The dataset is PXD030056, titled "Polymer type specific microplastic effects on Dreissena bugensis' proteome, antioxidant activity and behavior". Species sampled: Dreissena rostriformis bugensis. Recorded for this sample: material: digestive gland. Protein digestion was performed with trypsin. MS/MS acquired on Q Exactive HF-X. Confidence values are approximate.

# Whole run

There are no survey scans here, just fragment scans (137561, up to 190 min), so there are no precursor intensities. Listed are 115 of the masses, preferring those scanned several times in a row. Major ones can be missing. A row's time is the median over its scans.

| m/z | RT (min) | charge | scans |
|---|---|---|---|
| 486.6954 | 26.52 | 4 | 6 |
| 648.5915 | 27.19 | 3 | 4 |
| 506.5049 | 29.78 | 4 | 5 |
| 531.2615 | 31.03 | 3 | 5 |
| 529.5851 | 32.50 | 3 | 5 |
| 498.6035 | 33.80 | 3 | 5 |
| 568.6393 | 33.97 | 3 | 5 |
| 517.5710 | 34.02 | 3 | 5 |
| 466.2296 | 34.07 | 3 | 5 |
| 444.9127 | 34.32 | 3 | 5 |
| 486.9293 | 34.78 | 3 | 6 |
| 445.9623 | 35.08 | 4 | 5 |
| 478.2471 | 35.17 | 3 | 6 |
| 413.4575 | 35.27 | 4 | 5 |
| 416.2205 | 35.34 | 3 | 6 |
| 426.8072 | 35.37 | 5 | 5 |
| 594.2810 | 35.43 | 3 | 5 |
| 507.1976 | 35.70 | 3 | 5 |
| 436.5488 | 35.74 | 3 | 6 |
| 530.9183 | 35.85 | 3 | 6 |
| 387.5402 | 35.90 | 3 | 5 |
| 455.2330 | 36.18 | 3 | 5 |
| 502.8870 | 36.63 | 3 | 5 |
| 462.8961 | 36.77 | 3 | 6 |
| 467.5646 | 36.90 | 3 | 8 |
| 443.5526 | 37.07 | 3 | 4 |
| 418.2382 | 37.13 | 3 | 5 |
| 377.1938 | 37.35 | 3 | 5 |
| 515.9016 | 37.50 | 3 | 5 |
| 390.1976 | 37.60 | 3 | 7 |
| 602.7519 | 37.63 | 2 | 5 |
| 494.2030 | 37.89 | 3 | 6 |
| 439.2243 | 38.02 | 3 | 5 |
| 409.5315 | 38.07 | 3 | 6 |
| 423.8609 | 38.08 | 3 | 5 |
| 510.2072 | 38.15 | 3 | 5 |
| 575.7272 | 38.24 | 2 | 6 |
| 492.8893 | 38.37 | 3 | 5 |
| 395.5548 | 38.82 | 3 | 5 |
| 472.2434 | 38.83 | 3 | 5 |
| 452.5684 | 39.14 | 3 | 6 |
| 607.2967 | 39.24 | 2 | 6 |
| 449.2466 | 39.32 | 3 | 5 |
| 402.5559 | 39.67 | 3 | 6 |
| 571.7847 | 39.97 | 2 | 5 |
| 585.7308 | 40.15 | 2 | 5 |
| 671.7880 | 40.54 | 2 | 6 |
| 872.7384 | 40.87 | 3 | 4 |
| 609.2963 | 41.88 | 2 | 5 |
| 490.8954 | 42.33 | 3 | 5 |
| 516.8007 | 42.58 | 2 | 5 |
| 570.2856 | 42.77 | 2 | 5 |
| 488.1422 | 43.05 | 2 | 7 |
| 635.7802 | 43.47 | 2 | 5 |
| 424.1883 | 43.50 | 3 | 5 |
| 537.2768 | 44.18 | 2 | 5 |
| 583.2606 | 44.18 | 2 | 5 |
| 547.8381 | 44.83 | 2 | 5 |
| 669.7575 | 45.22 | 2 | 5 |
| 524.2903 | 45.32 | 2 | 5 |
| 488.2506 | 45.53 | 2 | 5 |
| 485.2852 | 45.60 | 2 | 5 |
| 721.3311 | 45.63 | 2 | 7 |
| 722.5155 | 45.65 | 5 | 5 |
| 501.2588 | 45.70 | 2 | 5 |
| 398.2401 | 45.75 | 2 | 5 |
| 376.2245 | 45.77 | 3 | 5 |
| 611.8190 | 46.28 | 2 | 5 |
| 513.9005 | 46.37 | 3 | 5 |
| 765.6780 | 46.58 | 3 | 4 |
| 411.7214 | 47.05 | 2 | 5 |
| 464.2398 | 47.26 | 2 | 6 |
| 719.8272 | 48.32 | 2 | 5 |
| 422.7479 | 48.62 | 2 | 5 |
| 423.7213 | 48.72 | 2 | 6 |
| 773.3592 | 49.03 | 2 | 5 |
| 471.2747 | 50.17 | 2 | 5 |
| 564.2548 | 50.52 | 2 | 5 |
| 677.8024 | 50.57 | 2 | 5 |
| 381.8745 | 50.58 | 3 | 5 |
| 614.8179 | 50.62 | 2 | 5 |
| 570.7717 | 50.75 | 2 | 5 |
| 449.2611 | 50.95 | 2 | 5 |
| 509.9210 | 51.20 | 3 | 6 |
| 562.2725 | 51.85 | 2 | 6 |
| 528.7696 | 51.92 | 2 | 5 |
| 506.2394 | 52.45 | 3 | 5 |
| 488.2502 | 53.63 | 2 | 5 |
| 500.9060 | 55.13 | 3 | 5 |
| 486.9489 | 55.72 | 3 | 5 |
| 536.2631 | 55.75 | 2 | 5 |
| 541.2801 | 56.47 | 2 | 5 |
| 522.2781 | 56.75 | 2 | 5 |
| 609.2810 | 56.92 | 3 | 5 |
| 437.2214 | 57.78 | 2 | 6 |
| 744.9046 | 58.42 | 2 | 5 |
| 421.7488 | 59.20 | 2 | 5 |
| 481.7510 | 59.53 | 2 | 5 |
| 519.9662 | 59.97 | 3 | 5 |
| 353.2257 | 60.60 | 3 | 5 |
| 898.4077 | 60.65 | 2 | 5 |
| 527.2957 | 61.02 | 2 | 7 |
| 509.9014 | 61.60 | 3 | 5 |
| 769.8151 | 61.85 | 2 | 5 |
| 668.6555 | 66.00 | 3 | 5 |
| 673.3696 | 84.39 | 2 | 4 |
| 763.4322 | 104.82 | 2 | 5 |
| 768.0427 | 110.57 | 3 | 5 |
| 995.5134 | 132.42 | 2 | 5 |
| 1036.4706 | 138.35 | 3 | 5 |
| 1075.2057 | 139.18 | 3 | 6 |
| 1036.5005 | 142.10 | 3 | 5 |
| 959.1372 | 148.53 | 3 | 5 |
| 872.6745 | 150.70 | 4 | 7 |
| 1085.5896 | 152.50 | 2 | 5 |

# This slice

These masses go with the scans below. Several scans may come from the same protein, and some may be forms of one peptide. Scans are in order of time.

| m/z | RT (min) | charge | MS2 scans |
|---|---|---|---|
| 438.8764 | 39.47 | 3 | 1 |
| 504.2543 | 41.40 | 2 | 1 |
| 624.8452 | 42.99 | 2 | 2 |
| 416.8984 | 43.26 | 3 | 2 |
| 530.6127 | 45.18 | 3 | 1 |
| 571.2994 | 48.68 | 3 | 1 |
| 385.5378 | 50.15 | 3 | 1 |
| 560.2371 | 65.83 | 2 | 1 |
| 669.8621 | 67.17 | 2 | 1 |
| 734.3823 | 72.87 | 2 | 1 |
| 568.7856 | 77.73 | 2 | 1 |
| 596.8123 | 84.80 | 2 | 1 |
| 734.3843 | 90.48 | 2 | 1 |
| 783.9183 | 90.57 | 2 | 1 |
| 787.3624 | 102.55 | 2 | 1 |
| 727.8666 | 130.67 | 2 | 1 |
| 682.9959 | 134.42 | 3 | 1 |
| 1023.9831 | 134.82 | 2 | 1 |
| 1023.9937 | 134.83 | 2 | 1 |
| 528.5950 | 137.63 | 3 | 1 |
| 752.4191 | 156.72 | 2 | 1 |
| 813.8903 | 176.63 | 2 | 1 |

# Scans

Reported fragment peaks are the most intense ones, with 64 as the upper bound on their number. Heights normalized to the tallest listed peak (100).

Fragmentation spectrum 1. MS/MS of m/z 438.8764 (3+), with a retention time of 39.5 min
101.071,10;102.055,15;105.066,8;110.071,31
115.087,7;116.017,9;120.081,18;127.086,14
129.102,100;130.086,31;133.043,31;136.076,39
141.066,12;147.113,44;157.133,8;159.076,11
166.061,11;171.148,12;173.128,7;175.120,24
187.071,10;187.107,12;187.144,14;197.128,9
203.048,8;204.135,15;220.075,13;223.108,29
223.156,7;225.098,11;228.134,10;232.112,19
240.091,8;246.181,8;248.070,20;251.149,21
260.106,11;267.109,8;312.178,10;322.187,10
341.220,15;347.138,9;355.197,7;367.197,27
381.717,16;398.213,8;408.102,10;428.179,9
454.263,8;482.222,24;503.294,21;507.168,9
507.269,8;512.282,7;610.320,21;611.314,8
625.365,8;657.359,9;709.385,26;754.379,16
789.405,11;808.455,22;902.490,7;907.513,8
Peaks accounted for: y1 = 147.11, y2 = 204.14, y3 = 367.20, y4 = 482.22, y5 = 610.32, y6 = 709.39, y6++ = 355.20, y7 = 808.46, y8 = 907.51, y8++ = 454.26, b2 = 248.07, b3 = 408.10, b4 = 507.17, y1-H2O = 129.10, y1-NH3 = 130.09, y2-NH3 = 187.11, a1 = 133.04, a2 = 220.08, int SC(+57.02)V = 347.14, imm. Y = 136.08
Peptide call: C(+57.02)SC(+57.02)VVVKDYGK (prob. 0.99)
Protein: 40S ribosomal protein S12 (DPMN_089879, A0A9D4KXU1, Dreissena polymorpha)

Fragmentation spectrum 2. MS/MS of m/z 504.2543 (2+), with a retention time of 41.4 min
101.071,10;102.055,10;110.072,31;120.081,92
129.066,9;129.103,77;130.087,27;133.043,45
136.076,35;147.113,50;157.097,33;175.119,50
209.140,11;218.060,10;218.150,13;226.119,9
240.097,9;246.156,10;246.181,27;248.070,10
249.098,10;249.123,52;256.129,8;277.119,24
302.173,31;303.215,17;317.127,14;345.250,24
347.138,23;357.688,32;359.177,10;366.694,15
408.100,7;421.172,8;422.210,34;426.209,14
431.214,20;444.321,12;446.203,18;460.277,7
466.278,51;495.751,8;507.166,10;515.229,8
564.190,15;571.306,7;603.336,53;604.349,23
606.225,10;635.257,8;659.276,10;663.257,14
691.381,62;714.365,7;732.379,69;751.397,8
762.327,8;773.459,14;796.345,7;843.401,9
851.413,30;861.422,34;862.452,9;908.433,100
Peaks accounted for: y1 = 147.11, y2 = 246.18, y3 = 345.25, y4 = 444.32, y5 = 604.35, y6 = 691.38, y7 = 851.41, y7++ = 426.21, y8 = 908.43, b2 = 157.10, b3 = 317.13, b5 = 564.19, b6 = 663.26, b7 = 762.33, y1-NH3 = 130.09, y8-NH3++ = 446.20, a2 = 129.10, int SC(+57.02)V = 347.14, int C(+57.02)VV = 359.18, int C(+57.02)SC(+57.02) = 408.10, int C(+57.02)SC(+57.02)V = 507.17, imm. C(cam) = 133.04
Peptide call: VGC(+57.02)SC(+57.02)VVVK (prob. 0.99)
Protein: 40S ribosomal protein S12 (DPMN_089879, A0A9D4KXU1, Dreissena polymorpha)

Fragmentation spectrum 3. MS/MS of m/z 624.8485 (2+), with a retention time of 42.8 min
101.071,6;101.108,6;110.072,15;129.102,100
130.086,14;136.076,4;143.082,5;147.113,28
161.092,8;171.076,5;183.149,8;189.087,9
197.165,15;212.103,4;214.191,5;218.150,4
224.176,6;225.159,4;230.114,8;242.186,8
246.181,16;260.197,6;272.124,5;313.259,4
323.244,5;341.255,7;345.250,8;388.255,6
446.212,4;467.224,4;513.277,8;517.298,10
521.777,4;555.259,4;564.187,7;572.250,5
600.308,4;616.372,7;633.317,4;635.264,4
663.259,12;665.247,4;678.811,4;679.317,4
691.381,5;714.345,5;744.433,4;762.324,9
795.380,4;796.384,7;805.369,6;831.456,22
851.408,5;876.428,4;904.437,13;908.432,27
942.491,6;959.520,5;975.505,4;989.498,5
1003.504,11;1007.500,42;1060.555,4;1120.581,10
Compared with scan 2, this peptide measures about 241.19 Da heavier. Shared peaks include that scan's y1, y2, y3, y6, y7 and y8. Moved by the same mass: that scan's b5 to 805.37 (b7 here), b6 to 904.44 (b8 here), b7 to 1003.50 (b9 here).
Peaks accounted for: y1 = 147.11, y2 = 246.18, y3 = 345.25, y6 = 691.38, y7 = 851.41, y8 = 908.43, y9 = 1007.50, y10 = 1120.58, b2 = 242.19, b3 = 341.26, b7 = 805.37, b8 = 904.44, b9 = 1003.50, y1-H2O = 129.10, y1-NH3 = 130.09, y9-H2O = 989.50, b2-H2O = 224.18, b2-NH3 = 225.16, b3-H2O = 323.24, a1 = 101.11, a2 = 214.19, a3 = 313.26, a9 = 975.51
Peptide call: KIVGC(+57.02)SC(+57.02)VVVK (prob. 0.90)
Protein: 40S ribosomal protein S12 (DPMN_089879, A0A9D4KXU1, Dreissena polymorpha)

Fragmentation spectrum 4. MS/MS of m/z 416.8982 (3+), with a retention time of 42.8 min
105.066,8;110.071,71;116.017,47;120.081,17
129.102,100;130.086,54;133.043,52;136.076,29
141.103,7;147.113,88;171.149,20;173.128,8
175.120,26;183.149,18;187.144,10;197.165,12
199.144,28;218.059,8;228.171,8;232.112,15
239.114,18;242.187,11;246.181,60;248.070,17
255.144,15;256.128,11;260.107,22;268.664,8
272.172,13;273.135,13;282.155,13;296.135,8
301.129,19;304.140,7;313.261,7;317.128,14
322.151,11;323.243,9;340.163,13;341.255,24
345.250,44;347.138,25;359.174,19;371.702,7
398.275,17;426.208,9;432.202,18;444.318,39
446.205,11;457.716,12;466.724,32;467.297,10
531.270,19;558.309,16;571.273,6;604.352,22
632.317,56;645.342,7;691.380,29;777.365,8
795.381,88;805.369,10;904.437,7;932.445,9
The same neutral mass as scan 3, in a different charge state and at about the same time. The peaks in common include that scan's b2, b3, b7, b8, y1, y2, y3 and y6.
Peaks accounted for: y1 = 147.11, y2 = 246.18, y3 = 345.25, y3++ = 173.13, y4 = 444.32, y5 = 604.35, y6 = 691.38, y7++ = 426.21, b2 = 242.19, b3 = 341.26, b4 = 398.28, b5 = 558.31, b6 = 645.34, b7 = 805.37, b8 = 904.44, y1-H2O = 129.10, y1-NH3 = 130.09, y2-H2O = 228.17, y8-NH3++ = 446.21, b3-H2O = 323.24, a3 = 313.26, int VGC(+57.02) = 317.13, int SC(+57.02)V = 347.14, int C(+57.02)VV = 359.17, imm. C(cam) = 133.04
Peptide call: KIVGC(+57.02)SC(+57.02)VVVK (prob. 0.99)
Protein: 40S ribosomal protein S12 (DPMN_089879, A0A9D4KXU1, Dreissena polymorpha)

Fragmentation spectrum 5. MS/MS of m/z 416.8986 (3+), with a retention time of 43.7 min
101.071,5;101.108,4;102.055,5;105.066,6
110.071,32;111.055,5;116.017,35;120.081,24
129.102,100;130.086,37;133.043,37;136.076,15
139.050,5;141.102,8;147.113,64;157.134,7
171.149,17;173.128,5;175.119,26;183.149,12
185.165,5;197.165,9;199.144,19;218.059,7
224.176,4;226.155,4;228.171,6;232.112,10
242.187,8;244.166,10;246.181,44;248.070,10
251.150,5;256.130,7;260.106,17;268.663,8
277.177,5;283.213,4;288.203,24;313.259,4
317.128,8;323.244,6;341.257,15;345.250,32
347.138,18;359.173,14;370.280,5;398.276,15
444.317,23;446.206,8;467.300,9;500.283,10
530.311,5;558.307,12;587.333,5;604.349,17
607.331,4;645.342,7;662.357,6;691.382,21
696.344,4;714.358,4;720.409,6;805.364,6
Same precursor as scan 4. The peaks in common include that scan's b7, y1, y2, y3, y3++, y4, y5 and y6.
Peaks accounted for: y1 = 147.11, y2 = 246.18, y3 = 345.25, y3++ = 173.13, y4 = 444.32, y5 = 604.35, y6 = 691.38, b2 = 242.19, b3 = 341.26, b4 = 398.28, b5 = 558.31, b6 = 645.34, b7 = 805.36, y1-H2O = 129.10, y1-NH3 = 130.09, y2-H2O = 228.17, y8-NH3++ = 446.21, b2-H2O = 224.18, b3-H2O = 323.24, a1 = 101.11, a3 = 313.26, a4 = 370.28, a5 = 530.31, int VGC(+57.02) = 317.13, int SC(+57.02)V = 347.14, int C(+57.02)VV = 359.17, imm. C(cam) = 133.04
Peptide call: KIVGC(+57.02)SC(+57.02)VVVK (prob. 0.99)
Protein: 40S ribosomal protein S12 (DPMN_089879, A0A9D4KXU1, Dreissena polymorpha)

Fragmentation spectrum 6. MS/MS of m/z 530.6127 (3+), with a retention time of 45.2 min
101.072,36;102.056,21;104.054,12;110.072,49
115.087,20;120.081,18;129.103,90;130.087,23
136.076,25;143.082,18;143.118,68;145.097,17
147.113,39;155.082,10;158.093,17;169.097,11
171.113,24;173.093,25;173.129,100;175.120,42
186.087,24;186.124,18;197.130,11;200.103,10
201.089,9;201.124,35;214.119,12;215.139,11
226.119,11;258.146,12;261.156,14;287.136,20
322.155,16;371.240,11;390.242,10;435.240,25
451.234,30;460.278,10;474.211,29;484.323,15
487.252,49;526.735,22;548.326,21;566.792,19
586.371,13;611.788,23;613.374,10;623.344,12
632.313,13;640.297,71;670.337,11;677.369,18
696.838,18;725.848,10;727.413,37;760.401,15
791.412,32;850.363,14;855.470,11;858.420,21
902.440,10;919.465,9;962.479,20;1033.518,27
Peaks accounted for: y1 = 147.11, y8 = 962.48, y9 = 1033.52, y10++ = 566.79, b2 = 171.11, y1-H2O = 129.10, y1-NH3 = 130.09, y7-NH3 = 858.42, a2 = 143.12, imm. E = 102.06
Peptide call: AVTANVASEENIKDK as its M+1 isotope (prob. 0.90)
Protein: Uncharacterized protein (DPMN_185543, A0A9D4I8T6, Dreissena polymorpha)

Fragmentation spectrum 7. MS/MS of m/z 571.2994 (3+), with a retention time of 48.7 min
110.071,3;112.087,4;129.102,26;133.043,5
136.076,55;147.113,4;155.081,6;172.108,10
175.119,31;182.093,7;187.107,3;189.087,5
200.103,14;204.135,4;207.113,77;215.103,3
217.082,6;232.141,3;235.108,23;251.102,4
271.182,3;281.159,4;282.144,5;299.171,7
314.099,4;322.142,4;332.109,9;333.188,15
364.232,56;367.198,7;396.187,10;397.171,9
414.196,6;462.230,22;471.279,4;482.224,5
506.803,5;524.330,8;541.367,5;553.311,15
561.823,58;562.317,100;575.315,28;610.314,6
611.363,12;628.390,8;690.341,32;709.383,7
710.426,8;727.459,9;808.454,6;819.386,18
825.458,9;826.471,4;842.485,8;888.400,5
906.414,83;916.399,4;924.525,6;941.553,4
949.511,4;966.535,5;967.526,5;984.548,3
Compared with scan 1, the neutral mass is about 397.27 Da heavier. Recurring here: scan 1's y1, y2, y3, y4, y5, y6 and y7.
Peaks accounted for: y1 = 147.11, y2 = 204.14, y3 = 367.20, y4 = 482.22, y5 = 610.31, y6 = 709.38, y7 = 808.45, y1-H2O = 129.10, y2-NH3 = 187.11, imm. C(cam) = 133.04, imm. Y = 136.08
Peptide call: KIVGC(+57.02)SC(+57.02)VVVKDYGK (prob. 0.90)
Protein: 40S ribosomal protein S12 (DPMN_089879, A0A9D4KXU1, Dreissena polymorpha)

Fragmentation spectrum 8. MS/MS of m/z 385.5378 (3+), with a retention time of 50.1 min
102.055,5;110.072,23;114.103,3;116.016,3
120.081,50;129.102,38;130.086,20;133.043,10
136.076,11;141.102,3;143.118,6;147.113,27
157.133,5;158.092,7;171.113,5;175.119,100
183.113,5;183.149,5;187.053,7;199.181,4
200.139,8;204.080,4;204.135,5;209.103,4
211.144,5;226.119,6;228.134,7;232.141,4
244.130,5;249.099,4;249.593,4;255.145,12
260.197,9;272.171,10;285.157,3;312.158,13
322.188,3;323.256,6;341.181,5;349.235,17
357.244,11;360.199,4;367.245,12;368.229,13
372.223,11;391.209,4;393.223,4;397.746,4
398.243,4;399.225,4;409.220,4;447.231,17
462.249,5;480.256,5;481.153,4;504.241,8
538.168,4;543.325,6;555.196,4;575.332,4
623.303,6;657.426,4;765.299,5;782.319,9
Peaks accounted for: y1 = 147.11, y2 = 260.20, y6 = 657.43, y7++ = 397.75, b4++ = 249.59, b5 = 555.20, b7 = 782.32, y1-H2O = 129.10, y1-NH3 = 130.09, b7-NH3 = 765.30, a1 = 133.04, a2 = 204.08, imm. E = 102.06, imm. H = 110.07
Peptide call: C(+57.02)AEHGINLIK (prob. 0.99)
Protein: 40S ribosomal protein S12 (DPMN_089879, A0A9D4KXU1, Dreissena polymorpha)

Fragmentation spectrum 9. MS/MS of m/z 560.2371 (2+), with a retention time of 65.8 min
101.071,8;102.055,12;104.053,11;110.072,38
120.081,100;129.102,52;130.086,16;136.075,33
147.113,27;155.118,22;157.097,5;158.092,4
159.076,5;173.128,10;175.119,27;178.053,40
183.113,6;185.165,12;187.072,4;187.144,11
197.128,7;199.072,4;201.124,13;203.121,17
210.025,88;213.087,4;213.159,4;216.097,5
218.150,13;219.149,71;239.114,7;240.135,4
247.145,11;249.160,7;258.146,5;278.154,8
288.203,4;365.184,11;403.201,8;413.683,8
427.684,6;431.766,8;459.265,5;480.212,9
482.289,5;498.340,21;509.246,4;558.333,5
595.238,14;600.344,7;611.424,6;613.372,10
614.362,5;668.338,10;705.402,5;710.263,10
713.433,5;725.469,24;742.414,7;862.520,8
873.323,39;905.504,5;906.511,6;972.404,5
Peaks accounted for: y1 = 147.11, y2 = 278.15, y3 = 365.18, y4 = 480.21, y5 = 595.24, y6 = 710.26, y7 = 873.32, y8 = 972.40, b2 = 247.15, y1-H2O = 129.10, y1-NH3 = 130.09, a2 = 219.15, imm. M = 104.05, imm. F = 120.08, imm. Y = 136.08
Peptide call: FVYDDDSMK (prob. 0.99)
Protein: Uncharacterized protein (DPMN_185543, A0A9D4I8T6, Dreissena polymorpha)
Further peaks fit a co-eluting peptide: GVTHNIPLLR, charge 2, m/z 560.34; its peaks: b2 = 157.10, y1 = 175.12, b3 = 258.15, y2 = 288.20, y4 = 498.34, b5 = 509.25, y5 = 611.42, y6 = 725.47, y7 = 862.52

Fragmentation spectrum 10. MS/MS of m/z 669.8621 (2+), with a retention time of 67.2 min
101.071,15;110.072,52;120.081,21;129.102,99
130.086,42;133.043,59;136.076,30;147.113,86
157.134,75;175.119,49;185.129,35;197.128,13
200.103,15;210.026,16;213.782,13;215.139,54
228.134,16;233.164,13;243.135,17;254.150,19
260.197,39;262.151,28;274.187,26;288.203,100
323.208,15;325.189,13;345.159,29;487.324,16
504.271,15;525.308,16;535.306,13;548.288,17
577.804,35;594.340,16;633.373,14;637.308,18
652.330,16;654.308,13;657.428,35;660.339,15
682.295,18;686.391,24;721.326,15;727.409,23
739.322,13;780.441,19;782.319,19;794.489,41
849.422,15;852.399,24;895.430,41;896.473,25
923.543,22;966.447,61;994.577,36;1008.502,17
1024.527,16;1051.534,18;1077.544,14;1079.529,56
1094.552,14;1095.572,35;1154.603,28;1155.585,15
Relative to scan 8, the neutral mass is about 184.12 Da heavier. Recurring here: that scan's y1, y2 and y6. Shifted by that mass: scan 8's b5 to 739.32 (b7 here), b7 to 966.45 (b9 here).
Peaks accounted for: y1 = 147.11, y2 = 260.20, y4 = 487.32, y6 = 657.43, y7 = 794.49, y8 = 923.54, y9 = 994.58, y10 = 1154.60, y10++ = 577.80, b2 = 185.13, b3 = 345.16, b6 = 682.30, b7 = 739.32, b8 = 852.40, b9 = 966.45, b10 = 1079.53, y1-H2O = 129.10, y1-NH3 = 130.09, a2 = 157.13, a6 = 654.31, a10 = 1051.53, int IN = 228.13, imm. H = 110.07, imm. C(cam) = 133.04
Peptide call: ALC(+57.02)AEHGINLIK (prob. 0.99)
Protein: 40S ribosomal protein S12 (DPMN_089879, A0A9D4KXU1, Dreissena polymorpha)

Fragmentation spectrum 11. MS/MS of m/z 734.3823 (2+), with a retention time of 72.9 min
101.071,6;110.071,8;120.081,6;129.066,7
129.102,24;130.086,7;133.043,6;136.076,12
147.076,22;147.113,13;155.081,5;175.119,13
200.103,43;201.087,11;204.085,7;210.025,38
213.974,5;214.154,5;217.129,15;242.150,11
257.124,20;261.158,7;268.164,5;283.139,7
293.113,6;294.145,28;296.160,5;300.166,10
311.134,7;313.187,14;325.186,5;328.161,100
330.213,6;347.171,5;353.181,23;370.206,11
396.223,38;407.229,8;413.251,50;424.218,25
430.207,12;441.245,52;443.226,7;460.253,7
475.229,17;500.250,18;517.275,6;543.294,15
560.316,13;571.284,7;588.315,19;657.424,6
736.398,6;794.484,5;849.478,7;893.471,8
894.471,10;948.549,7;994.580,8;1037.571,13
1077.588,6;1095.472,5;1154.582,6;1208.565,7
Against scan 10, this peptide measures about 129.04 Da heavier. Recurring here: that scan's y1, y6, y7, y9 and y10. Moved by the same mass: scan 10's b9 to 1095.47 (b10 here), b10 to 1208.57 (b11 here).
Peaks accounted for: y1 = 147.11, y6 = 657.42, y7 = 794.48, y9 = 994.58, y10 = 1154.58, b2 = 201.09, b10 = 1095.47, b11 = 1208.57, y1-H2O = 129.10, y1-NH3 = 130.09, b3-H2O = 296.16, imm. H = 110.07, imm. C(cam) = 133.04
Peptide call: EALC(+57.02)AEHGINLIK (prob. 0.85); or none of these (prob. 0.15)
Protein: 40S ribosomal protein S12 (DPMN_089879, A0A9D4KXU1, Dreissena polymorpha)

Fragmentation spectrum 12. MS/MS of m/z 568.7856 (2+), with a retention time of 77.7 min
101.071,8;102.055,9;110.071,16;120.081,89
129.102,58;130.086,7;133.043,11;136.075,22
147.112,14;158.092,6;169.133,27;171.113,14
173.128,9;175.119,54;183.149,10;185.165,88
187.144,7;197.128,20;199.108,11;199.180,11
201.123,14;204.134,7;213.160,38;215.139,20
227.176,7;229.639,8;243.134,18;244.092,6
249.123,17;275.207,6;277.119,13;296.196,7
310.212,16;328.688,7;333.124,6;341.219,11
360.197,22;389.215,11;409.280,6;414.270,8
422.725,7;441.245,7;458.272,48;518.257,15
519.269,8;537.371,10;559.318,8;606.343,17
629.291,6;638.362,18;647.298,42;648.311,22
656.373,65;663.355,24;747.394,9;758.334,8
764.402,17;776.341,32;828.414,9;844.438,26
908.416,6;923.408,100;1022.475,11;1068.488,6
Peaks accounted for: y1 = 175.12, y3 = 389.22, y4 = 518.26, y5 = 647.30, y6 = 776.34, y7 = 923.41, y8 = 1022.48, b2 = 213.16, y1-NH3 = 158.09, y5-H2O = 629.29, y6-H2O = 758.33, b7-H2O = 828.41, a2 = 185.17, int FE-CO = 249.12, int FE = 277.12, imm. E = 102.06, imm. F = 120.08
Peptide call: LVFEEEVDR as its M+1 isotope (prob. 0.99)
Protein: Uncharacterized protein (DPMN_185543, A0A9D4I8T6, Dreissena polymorpha)

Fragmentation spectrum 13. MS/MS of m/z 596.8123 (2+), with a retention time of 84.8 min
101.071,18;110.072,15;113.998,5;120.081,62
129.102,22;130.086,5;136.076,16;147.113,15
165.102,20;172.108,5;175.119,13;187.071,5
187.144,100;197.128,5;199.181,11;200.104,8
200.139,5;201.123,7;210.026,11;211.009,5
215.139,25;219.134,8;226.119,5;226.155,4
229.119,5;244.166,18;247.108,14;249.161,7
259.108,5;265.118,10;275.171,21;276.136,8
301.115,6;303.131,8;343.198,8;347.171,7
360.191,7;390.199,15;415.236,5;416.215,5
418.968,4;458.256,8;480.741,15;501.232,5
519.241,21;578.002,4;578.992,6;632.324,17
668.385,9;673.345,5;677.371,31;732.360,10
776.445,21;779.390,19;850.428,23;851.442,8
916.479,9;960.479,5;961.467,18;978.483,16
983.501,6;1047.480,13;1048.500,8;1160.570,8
Peaks accounted for: y1 = 147.11, y3 = 275.17, y4 = 390.20, y5 = 519.24, y6 = 632.32, y7 = 779.39, y8 = 850.43, y9 = 978.48, b2 = 215.14, b3 = 343.20, y1-H2O = 129.10, y1-NH3 = 130.09, y2-H2O = 200.14, y2-NH3 = 201.12, y5-H2O = 501.23, y9-H2O = 960.48, y9-NH3 = 961.47, y9-H2O++ = 480.74, b2-H2O = 197.13, a2 = 187.14, int QA-CO = 172.11, int QA = 200.10, int QAF = 347.17, imm. Q = 101.07, imm. F = 120.08
Peptide call: TIQAFIEDGAK (prob. 0.99)
Protein: Uncharacterized protein (DPMN_185543, A0A9D4I8T6, Dreissena polymorpha)

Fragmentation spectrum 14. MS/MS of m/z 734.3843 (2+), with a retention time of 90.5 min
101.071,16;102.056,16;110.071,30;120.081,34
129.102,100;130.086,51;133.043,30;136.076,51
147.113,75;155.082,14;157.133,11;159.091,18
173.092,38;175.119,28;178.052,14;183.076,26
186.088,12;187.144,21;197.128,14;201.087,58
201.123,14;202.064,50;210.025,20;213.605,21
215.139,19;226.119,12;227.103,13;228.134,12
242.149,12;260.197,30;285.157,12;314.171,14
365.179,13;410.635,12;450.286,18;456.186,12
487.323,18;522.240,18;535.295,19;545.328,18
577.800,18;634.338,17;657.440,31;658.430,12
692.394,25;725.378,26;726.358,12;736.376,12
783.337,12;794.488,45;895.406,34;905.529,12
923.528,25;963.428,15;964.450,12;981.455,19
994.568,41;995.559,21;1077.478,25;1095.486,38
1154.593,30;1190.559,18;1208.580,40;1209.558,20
The same precursor as scan 11, but 18 min later. The peaks in common include that scan's b2, b10, b11, y1, y7, y9 and y10.
Peaks accounted for: y1 = 147.11, y2 = 260.20, y4 = 487.32, y6 = 657.44, y7 = 794.49, y8 = 923.53, y9 = 994.57, y10 = 1154.59, y10++ = 577.80, y11++ = 634.34, b2 = 201.09, b3 = 314.17, b9 = 981.46, b10 = 1095.49, b11 = 1208.58, y1-H2O = 129.10, y1-NH3 = 130.09, y8-H2O = 905.53, b2-H2O = 183.08, b4-H2O = 456.19, b9-H2O = 963.43, b10-H2O = 1077.48, b11-H2O = 1190.56, a1 = 102.06, a2 = 173.09, prec-H2O++ = 725.38, int IN = 228.13, int GIN = 285.16, imm. H = 110.07, imm. C(cam) = 133.04
Peptide call: EALC(+57.02)AEHGINLIK (prob. 0.99)
Protein: 40S ribosomal protein S12 (DPMN_089879, A0A9D4KXU1, Dreissena polymorpha)

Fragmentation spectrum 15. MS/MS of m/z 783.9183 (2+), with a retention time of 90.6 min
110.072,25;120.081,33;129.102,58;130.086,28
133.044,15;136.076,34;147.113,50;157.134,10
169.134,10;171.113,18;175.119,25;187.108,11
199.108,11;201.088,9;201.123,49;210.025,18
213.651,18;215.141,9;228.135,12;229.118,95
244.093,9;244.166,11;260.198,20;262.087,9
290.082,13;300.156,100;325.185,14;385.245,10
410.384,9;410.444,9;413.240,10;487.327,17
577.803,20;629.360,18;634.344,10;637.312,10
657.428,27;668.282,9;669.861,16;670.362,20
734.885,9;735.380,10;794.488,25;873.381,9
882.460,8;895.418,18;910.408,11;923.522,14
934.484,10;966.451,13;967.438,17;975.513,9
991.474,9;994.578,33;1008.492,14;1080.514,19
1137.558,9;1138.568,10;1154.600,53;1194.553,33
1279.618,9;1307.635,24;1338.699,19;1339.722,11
Relative to scan 14, the neutral mass is about 99.07 Da heavier. Recurring here: that scan's y4, y6, y7, y8, y9, y10, y10++ and y11++. Shifted by that mass: scan 14's b2 to 300.16 (b3 here), b3 to 413.24 (b4 here), b9 to 1080.51 (b10 here), b10 to 1194.55 (b11 here), b11 to 1307.64 (b12 here).
Peaks accounted for: y1 = 147.11, y2 = 260.20, y4 = 487.33, y6 = 657.43, y7 = 794.49, y8 = 923.52, y9 = 994.58, y10 = 1154.60, y10++ = 577.80, y11++ = 634.34, y12++ = 669.86, b2 = 229.12, b3 = 300.16, b4 = 413.24, b8 = 910.41, b9 = 967.44, b10 = 1080.51, b11 = 1194.55, b12 = 1307.64, y1-H2O = 129.10, y1-NH3 = 130.09, y10-NH3 = 1137.56, a2 = 201.12, a4 = 385.25, int GI = 171.11, int EA = 201.09, int IN = 228.14, imm. H = 110.07, imm. C(cam) = 133.04, y12++ isotope = 670.36, y10-NH3 isotope = 1138.57
Peptide call: VEALC(+57.02)AEHGINLIK (prob. 0.99)
Protein: 40S ribosomal protein S12 (DPMN_089879, A0A9D4KXU1, Dreissena polymorpha)

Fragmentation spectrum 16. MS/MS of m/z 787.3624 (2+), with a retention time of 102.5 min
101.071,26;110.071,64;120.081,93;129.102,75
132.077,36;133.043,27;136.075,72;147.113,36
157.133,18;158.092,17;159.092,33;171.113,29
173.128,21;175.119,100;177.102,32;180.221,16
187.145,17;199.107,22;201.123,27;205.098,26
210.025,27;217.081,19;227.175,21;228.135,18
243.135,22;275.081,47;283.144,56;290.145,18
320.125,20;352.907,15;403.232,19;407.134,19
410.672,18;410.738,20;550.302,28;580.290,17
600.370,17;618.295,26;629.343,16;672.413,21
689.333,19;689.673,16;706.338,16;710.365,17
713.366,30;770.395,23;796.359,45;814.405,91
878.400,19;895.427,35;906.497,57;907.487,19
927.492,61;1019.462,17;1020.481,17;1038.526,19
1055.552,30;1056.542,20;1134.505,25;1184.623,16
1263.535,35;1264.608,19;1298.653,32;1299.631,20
Peaks accounted for: y1 = 175.12, y2 = 290.15, y3 = 403.23, y4 = 550.30, y5 = 713.37, y6 = 814.41, y7 = 927.49, y8 = 1055.55, y10 = 1298.65, b2 = 275.08, y1-NH3 = 158.09, y8-NH3 = 1038.53, imm. Q = 101.07, imm. F = 120.08, imm. C(cam) = 133.04, imm. Y = 136.08
Peptide call: NC(+57.02)DQQITYFLDR as its M+1 isotope (prob. 0.99)
Protein: Protein-serine/threonine kinase (DPMN_194204, A0A9D4BE63, Dreissena polymorpha)

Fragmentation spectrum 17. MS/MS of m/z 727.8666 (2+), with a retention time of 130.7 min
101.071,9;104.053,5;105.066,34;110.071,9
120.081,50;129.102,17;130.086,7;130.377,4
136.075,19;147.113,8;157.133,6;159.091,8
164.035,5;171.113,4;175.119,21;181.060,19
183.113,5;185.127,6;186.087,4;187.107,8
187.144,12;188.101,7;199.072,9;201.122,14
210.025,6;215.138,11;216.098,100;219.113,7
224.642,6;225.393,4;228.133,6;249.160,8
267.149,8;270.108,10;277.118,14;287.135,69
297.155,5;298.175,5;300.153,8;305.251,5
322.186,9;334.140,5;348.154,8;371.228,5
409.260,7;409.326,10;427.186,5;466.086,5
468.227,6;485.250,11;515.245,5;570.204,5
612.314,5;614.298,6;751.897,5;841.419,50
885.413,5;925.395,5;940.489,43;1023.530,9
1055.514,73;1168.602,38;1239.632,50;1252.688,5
Peaks accounted for: y1 = 175.12, y2 = 322.19, y3 = 485.25, y4 = 614.30, y6 = 841.42, y7 = 940.49, y8 = 1055.51, y9 = 1168.60, y10 = 1239.63, b2 = 216.10, b3 = 287.14, b5 = 515.25, y3-NH3 = 468.23, b2-NH3 = 199.07, b3-NH3 = 270.11, a2 = 188.10, int AL-CO = 157.13, int AL = 185.13, int LN = 228.13, int ALD = 300.15, imm. Q = 101.07, imm. F = 120.08, imm. Y = 136.08
Peptide call: SQALDVLNEYFR (prob. 0.99)
Protein: 40S ribosomal protein S12 (DPMN_089879, A0A9D4KXU1, Dreissena polymorpha)

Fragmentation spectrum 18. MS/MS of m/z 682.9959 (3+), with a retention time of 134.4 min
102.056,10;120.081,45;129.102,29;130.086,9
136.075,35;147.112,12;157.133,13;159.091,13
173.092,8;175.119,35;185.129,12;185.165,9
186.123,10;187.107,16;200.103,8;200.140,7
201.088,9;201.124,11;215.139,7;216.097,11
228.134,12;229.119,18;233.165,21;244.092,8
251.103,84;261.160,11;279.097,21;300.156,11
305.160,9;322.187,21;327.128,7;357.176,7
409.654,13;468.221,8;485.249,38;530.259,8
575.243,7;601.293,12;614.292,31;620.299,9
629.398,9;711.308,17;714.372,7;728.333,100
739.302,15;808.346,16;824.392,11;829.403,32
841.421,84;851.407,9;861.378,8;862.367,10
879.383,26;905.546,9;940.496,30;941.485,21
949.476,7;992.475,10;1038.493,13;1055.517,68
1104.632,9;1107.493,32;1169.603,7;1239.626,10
Against scan 17, the neutral mass is about 592.25 Da heavier. Recurring here: that scan's y1, y2, y3, y4, y6, y7, y8 and y10. Moved by the same mass: that scan's b2 to 808.35 (b7 here), b3 to 879.38 (b8 here), b5 to 1107.49 (b10 here).
Peaks accounted for: y1 = 175.12, y2 = 322.19, y3 = 485.25, y4 = 614.29, y5 = 728.33, y6 = 841.42, y7 = 940.50, y8 = 1055.52, y10 = 1239.63, b2 = 279.10, b7 = 808.35, b8 = 879.38, b9 = 992.48, b10 = 1107.49, y2-NH3 = 305.16, y3-NH3 = 468.22, y5-NH3 = 711.31, y6-NH3 = 824.39, y8-NH3 = 1038.49, b5-H2O = 575.24, b8-H2O = 861.38, b8-NH3 = 862.37, a2 = 251.10, int AL-CO = 157.13, int AL = 185.13, int GK = 186.12, int QA = 200.10, int LN-CO = 200.14, int LD-CO = 201.12, int SQ = 216.10, int LN = 228.13, int LD = 229.12, int NE = 244.09, int ALD = 300.16, int LNE = 357.18, imm. E = 102.06, imm. F = 120.08, imm. Y = 136.08
Peptide call: DYGKESQALDVLNEYFR (prob. 0.99)
Protein: 40S ribosomal protein S12 (DPMN_089879, A0A9D4KXU1, Dreissena polymorpha)

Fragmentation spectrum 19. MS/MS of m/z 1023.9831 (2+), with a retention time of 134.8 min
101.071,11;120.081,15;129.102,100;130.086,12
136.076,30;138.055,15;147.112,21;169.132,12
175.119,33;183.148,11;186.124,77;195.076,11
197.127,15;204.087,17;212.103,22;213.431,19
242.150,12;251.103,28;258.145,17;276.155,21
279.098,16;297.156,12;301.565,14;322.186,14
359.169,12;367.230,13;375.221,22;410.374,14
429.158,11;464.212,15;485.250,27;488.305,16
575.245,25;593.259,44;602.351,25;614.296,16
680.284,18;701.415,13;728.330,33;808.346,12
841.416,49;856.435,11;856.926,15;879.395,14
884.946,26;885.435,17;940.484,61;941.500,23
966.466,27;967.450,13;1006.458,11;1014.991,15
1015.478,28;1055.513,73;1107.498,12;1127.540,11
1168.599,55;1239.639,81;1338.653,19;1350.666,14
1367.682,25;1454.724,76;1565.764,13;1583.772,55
The same neutral mass as scan 18, at another charge and at about the same time. Recurring here: that scan's y2, y3, y4, y5, y6, y7, y8 and y10.
Peaks accounted for: y1 = 175.12, y2 = 322.19, y3 = 485.25, y4 = 614.30, y5 = 728.33, y6 = 841.42, y7 = 940.48, y8 = 1055.51, y9 = 1168.60, y10 = 1239.64, y11 = 1367.68, y12 = 1454.72, y13 = 1583.77, y14++ = 856.44, y15++ = 884.95, y16++ = 966.47, b2 = 279.10, b4 = 464.21, b5 = 593.26, b6 = 680.28, b7 = 808.35, b8 = 879.40, b10 = 1107.50, y11-NH3 = 1350.67, y13-H2O = 1565.76, b5-H2O = 575.25, a2 = 251.10, prec-H2O++ = 1014.99, prec-NH3++ = 1015.48, int GK = 186.12, int KE = 258.15, imm. Q = 101.07, imm. F = 120.08, imm. Y = 136.08
Peptide call: DYGKESQALDVLNEYFR (prob. 0.90)
Protein: 40S ribosomal protein S12 (DPMN_089879, A0A9D4KXU1, Dreissena polymorpha)

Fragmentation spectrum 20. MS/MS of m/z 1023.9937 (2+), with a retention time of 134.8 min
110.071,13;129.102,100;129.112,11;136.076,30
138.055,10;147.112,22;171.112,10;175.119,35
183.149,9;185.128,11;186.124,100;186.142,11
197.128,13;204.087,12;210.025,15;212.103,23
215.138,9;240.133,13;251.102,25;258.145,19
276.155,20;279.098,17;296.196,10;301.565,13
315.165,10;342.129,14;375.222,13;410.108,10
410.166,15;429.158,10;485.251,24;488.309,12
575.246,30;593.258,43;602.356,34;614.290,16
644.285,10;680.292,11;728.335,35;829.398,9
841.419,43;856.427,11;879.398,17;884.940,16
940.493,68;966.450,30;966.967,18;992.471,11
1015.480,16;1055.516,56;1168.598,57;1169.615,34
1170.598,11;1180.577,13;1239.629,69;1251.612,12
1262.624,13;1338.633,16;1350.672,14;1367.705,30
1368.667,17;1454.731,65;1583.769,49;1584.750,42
The same neutral mass as scan 18, in a different charge state and at about the same time. Recurring here: that scan's y1, y3, y4, y5, y6, y7, y8 and y10.
Peaks accounted for: y1 = 175.12, y3 = 485.25, y4 = 614.29, y5 = 728.34, y6 = 841.42, y7 = 940.49, y8 = 1055.52, y9 = 1168.60, y10 = 1239.63, y11 = 1367.71, y12 = 1454.73, y13 = 1583.77, y14++ = 856.43, y15++ = 884.94, b2 = 279.10, b5 = 593.26, b6 = 680.29, b8 = 879.40, b9 = 992.47, y11-NH3 = 1350.67, b5-H2O = 575.25, a2 = 251.10, prec-NH3++ = 1015.48, int AL = 185.13, int GK = 186.12, int KE-H2O = 240.13, int KE = 258.15, int GKE = 315.17, imm. R = 129.11, imm. Y = 136.08
Peptide call: DYGKESQALDVLNEYFR (prob. 0.99)
Protein: 40S ribosomal protein S12 (DPMN_089879, A0A9D4KXU1, Dreissena polymorpha)

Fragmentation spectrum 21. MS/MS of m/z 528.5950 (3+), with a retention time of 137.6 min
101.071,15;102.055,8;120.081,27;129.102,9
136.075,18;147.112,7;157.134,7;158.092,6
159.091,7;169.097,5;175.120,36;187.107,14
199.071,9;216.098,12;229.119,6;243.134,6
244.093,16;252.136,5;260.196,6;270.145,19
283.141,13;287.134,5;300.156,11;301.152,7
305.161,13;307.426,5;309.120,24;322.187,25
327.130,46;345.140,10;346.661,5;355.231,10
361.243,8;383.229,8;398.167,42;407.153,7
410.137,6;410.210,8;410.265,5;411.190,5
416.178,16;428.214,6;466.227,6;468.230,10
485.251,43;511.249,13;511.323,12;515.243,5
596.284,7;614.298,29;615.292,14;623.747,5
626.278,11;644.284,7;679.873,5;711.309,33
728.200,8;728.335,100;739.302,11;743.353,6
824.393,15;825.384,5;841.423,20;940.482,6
Against scan 17, this peptide measures about 129.04 Da heavier. The peaks in common include that scan's y1, y2, y3, y4, y6 and y7. Shifted by that mass: scan 17's b2 to 345.14 (b3 here), b3 to 416.18 (b4 here), b5 to 644.28 (b6 here).
Peaks accounted for: y1 = 175.12, y2 = 322.19, y3 = 485.25, y4 = 614.30, y5 = 728.34, y6 = 841.42, y7 = 940.48, b3 = 345.14, b4 = 416.18, b6 = 644.28, b7 = 743.35, y1-NH3 = 158.09, y2-NH3 = 305.16, y3-NH3 = 468.23, y4-H2O = 596.28, y5-NH3 = 711.31, y6-NH3 = 824.39, b2-H2O = 199.07, b3-H2O = 327.13, b4-H2O = 398.17, b5-H2O = 511.25, b6-H2O = 626.28, a1 = 102.06, int SQ = 216.10, int LD = 229.12, int NE = 244.09, int SQA = 287.13, int ALD = 300.16, int NEY = 407.15, int QALD = 428.21, imm. Q = 101.07, imm. F = 120.08, imm. Y = 136.08
Peptide call: ESQALDVLNEYFR (prob. 0.99)
Protein: 40S ribosomal protein S12 (DPMN_089879, A0A9D4KXU1, Dreissena polymorpha)

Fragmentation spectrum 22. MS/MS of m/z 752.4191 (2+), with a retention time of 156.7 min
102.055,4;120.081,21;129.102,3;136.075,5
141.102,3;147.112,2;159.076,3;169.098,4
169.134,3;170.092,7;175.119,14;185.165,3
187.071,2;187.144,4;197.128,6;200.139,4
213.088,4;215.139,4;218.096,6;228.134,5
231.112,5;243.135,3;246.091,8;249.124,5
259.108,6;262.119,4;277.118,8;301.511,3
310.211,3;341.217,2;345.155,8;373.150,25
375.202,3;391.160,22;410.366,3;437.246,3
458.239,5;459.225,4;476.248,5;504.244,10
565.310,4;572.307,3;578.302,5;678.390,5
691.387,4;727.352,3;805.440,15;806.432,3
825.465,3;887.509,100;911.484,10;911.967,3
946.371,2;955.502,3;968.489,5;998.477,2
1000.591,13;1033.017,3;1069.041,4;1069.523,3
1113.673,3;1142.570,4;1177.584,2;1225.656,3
Peaks accounted for: y1 = 175.12, y4 = 578.30, y5 = 691.39, y7 = 887.51, y8 = 1000.59, y9 = 1113.67, b2 = 277.12, b3 = 391.16, b4 = 504.24, b2-H2O = 259.11, b3-H2O = 373.15, a1 = 102.06, a2 = 249.12, a4 = 476.25, int PV-CO = 169.13, int PV = 197.13, int NL-CO = 200.14, int NL = 228.13, int FN = 262.12, int LPV = 310.21, int NLL = 341.22, int FNL = 375.20, imm. F = 120.08
Peptide call: EFNLLPVIFQQR (prob. 0.99)
Protein: Protein-serine/threonine kinase (DPMN_194204, A0A9D4BE63, Dreissena polymorpha)

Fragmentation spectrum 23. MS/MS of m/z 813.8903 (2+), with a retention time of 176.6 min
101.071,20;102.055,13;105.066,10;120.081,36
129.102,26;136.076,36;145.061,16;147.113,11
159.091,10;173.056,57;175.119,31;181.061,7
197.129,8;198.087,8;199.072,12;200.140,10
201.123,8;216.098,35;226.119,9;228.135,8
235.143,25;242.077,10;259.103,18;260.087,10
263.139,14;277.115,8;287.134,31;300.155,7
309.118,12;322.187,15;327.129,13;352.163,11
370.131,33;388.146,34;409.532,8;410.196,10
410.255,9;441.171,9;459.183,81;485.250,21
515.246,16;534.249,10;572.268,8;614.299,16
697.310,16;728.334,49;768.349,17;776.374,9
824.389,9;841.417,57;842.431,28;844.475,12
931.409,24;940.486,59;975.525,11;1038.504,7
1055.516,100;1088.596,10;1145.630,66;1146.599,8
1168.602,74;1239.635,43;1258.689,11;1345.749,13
Compared with scan 21, the neutral mass is about 43.00 Da heavier. Shared peaks include scan 21's y1, y2, y3, y4, y5, y6 and y7. Moved by the same mass: that scan's b3 to 388.15, b4 to 459.18.
Peaks accounted for: y1 = 175.12, y2 = 322.19, y3 = 485.25, y4 = 614.30, y5 = 728.33, y6 = 841.42, y7 = 940.49, y8 = 1055.52, y9 = 1168.60, y10 = 1239.64, b1 = 173.06, b2 = 260.09, b3 = 388.15, b4 = 459.18, b5 = 572.27, y6-NH3 = 824.39, b2-H2O = 242.08, b3-H2O = 370.13, b4-H2O = 441.17, b7-H2O = 768.35, a1 = 145.06, int SQ-H2O = 198.09, int LN-CO = 200.14, int SQ = 216.10, int LN = 228.14, int SQA = 287.13, int ALD = 300.16, imm. Q = 101.07, imm. E = 102.06, imm. F = 120.08, imm. Y = 136.08
Peptide call: (+43.01)-ESQALDVLNEYFR (prob. 0.90)
Protein: 40S ribosomal protein S12 (DPMN_089879, A0A9D4KXU1, Dreissena polymorpha)

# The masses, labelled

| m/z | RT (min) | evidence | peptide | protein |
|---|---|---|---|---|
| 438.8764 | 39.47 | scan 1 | C(+57.02)SC(+57.02)VVVKDYGK | 40S ribosomal protein S12 (A0A9D4KXU1) |
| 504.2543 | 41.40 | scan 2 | VGC(+57.02)SC(+57.02)VVVK | 40S ribosomal protein S12 (A0A9D4KXU1) |
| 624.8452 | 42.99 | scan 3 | KIVGC(+57.02)SC(+57.02)VVVK | 40S ribosomal protein S12 (A0A9D4KXU1) |
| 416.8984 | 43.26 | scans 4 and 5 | KIVGC(+57.02)SC(+57.02)VVVK | 40S ribosomal protein S12 (A0A9D4KXU1) |
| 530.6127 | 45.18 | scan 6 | AVTANVASEENIKDK as its M+1 isotope | Uncharacterized protein (A0A9D4I8T6) |
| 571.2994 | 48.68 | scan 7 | KIVGC(+57.02)SC(+57.02)VVVKDYGK | 40S ribosomal protein S12 (A0A9D4KXU1) |
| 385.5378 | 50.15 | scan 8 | C(+57.02)AEHGINLIK | 40S ribosomal protein S12 (A0A9D4KXU1) |
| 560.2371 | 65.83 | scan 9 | FVYDDDSMK | Uncharacterized protein (A0A9D4I8T6) |
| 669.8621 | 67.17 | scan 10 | ALC(+57.02)AEHGINLIK | 40S ribosomal protein S12 (A0A9D4KXU1) |
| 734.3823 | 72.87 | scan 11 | EALC(+57.02)AEHGINLIK | 40S ribosomal protein S12 (A0A9D4KXU1) |
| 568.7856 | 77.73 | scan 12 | LVFEEEVDR as its M+1 isotope | Uncharacterized protein (A0A9D4I8T6) |
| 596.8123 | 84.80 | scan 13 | TIQAFIEDGAK | Uncharacterized protein (A0A9D4I8T6) |
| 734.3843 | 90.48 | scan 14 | EALC(+57.02)AEHGINLIK | 40S ribosomal protein S12 (A0A9D4KXU1) |
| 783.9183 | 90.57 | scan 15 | VEALC(+57.02)AEHGINLIK | 40S ribosomal protein S12 (A0A9D4KXU1) |
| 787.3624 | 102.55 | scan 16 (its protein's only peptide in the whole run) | NC(+57.02)DQQITYFLDR as its M+1 isotope | Protein-serine/threonine kinase (A0A9D4BE63) (rests on one peptide) |
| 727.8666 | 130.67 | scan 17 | SQALDVLNEYFR | 40S ribosomal protein S12 (A0A9D4KXU1) |
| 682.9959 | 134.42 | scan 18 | DYGKESQALDVLNEYFR | 40S ribosomal protein S12 (A0A9D4KXU1) |
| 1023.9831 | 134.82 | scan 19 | DYGKESQALDVLNEYFR | 40S ribosomal protein S12 (A0A9D4KXU1) |
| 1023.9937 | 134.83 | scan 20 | DYGKESQALDVLNEYFR | 40S ribosomal protein S12 (A0A9D4KXU1) |
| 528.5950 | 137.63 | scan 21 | ESQALDVLNEYFR | 40S ribosomal protein S12 (A0A9D4KXU1) |
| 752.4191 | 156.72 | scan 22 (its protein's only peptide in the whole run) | EFNLLPVIFQQR | Protein-serine/threonine kinase (A0A9D4BE63) (rests on one peptide) |
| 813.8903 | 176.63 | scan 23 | (+43.01)-ESQALDVLNEYFR | 40S ribosomal protein S12 (A0A9D4KXU1) |

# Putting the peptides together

- Scans 1, 2, 3, 4, 5, 7, 8, 10, 11, 14, 15, 17, 18, 19, 20, 21 and 23: 11 peptides of 40S ribosomal protein S12 (DPMN_089879, A0A9D4KXU1, Dreissena polymorpha). These scans cover residues 76-89 and 113-140 of its 143 residues.
- Scans 6, 9, 12 and 13: 4 peptides of Uncharacterized protein (DPMN_185543, A0A9D4I8T6, Dreissena polymorpha). These scans cover residues 27-41, 71-81, 315-323 and 412-420 of its 752 residues.
- Scans 16 and 22: 2 peptides of Protein-serine/threonine kinase (DPMN_194204, A0A9D4BE63, Dreissena polymorpha). These scans cover residues 62-73 and 142-153 of its 426 residues.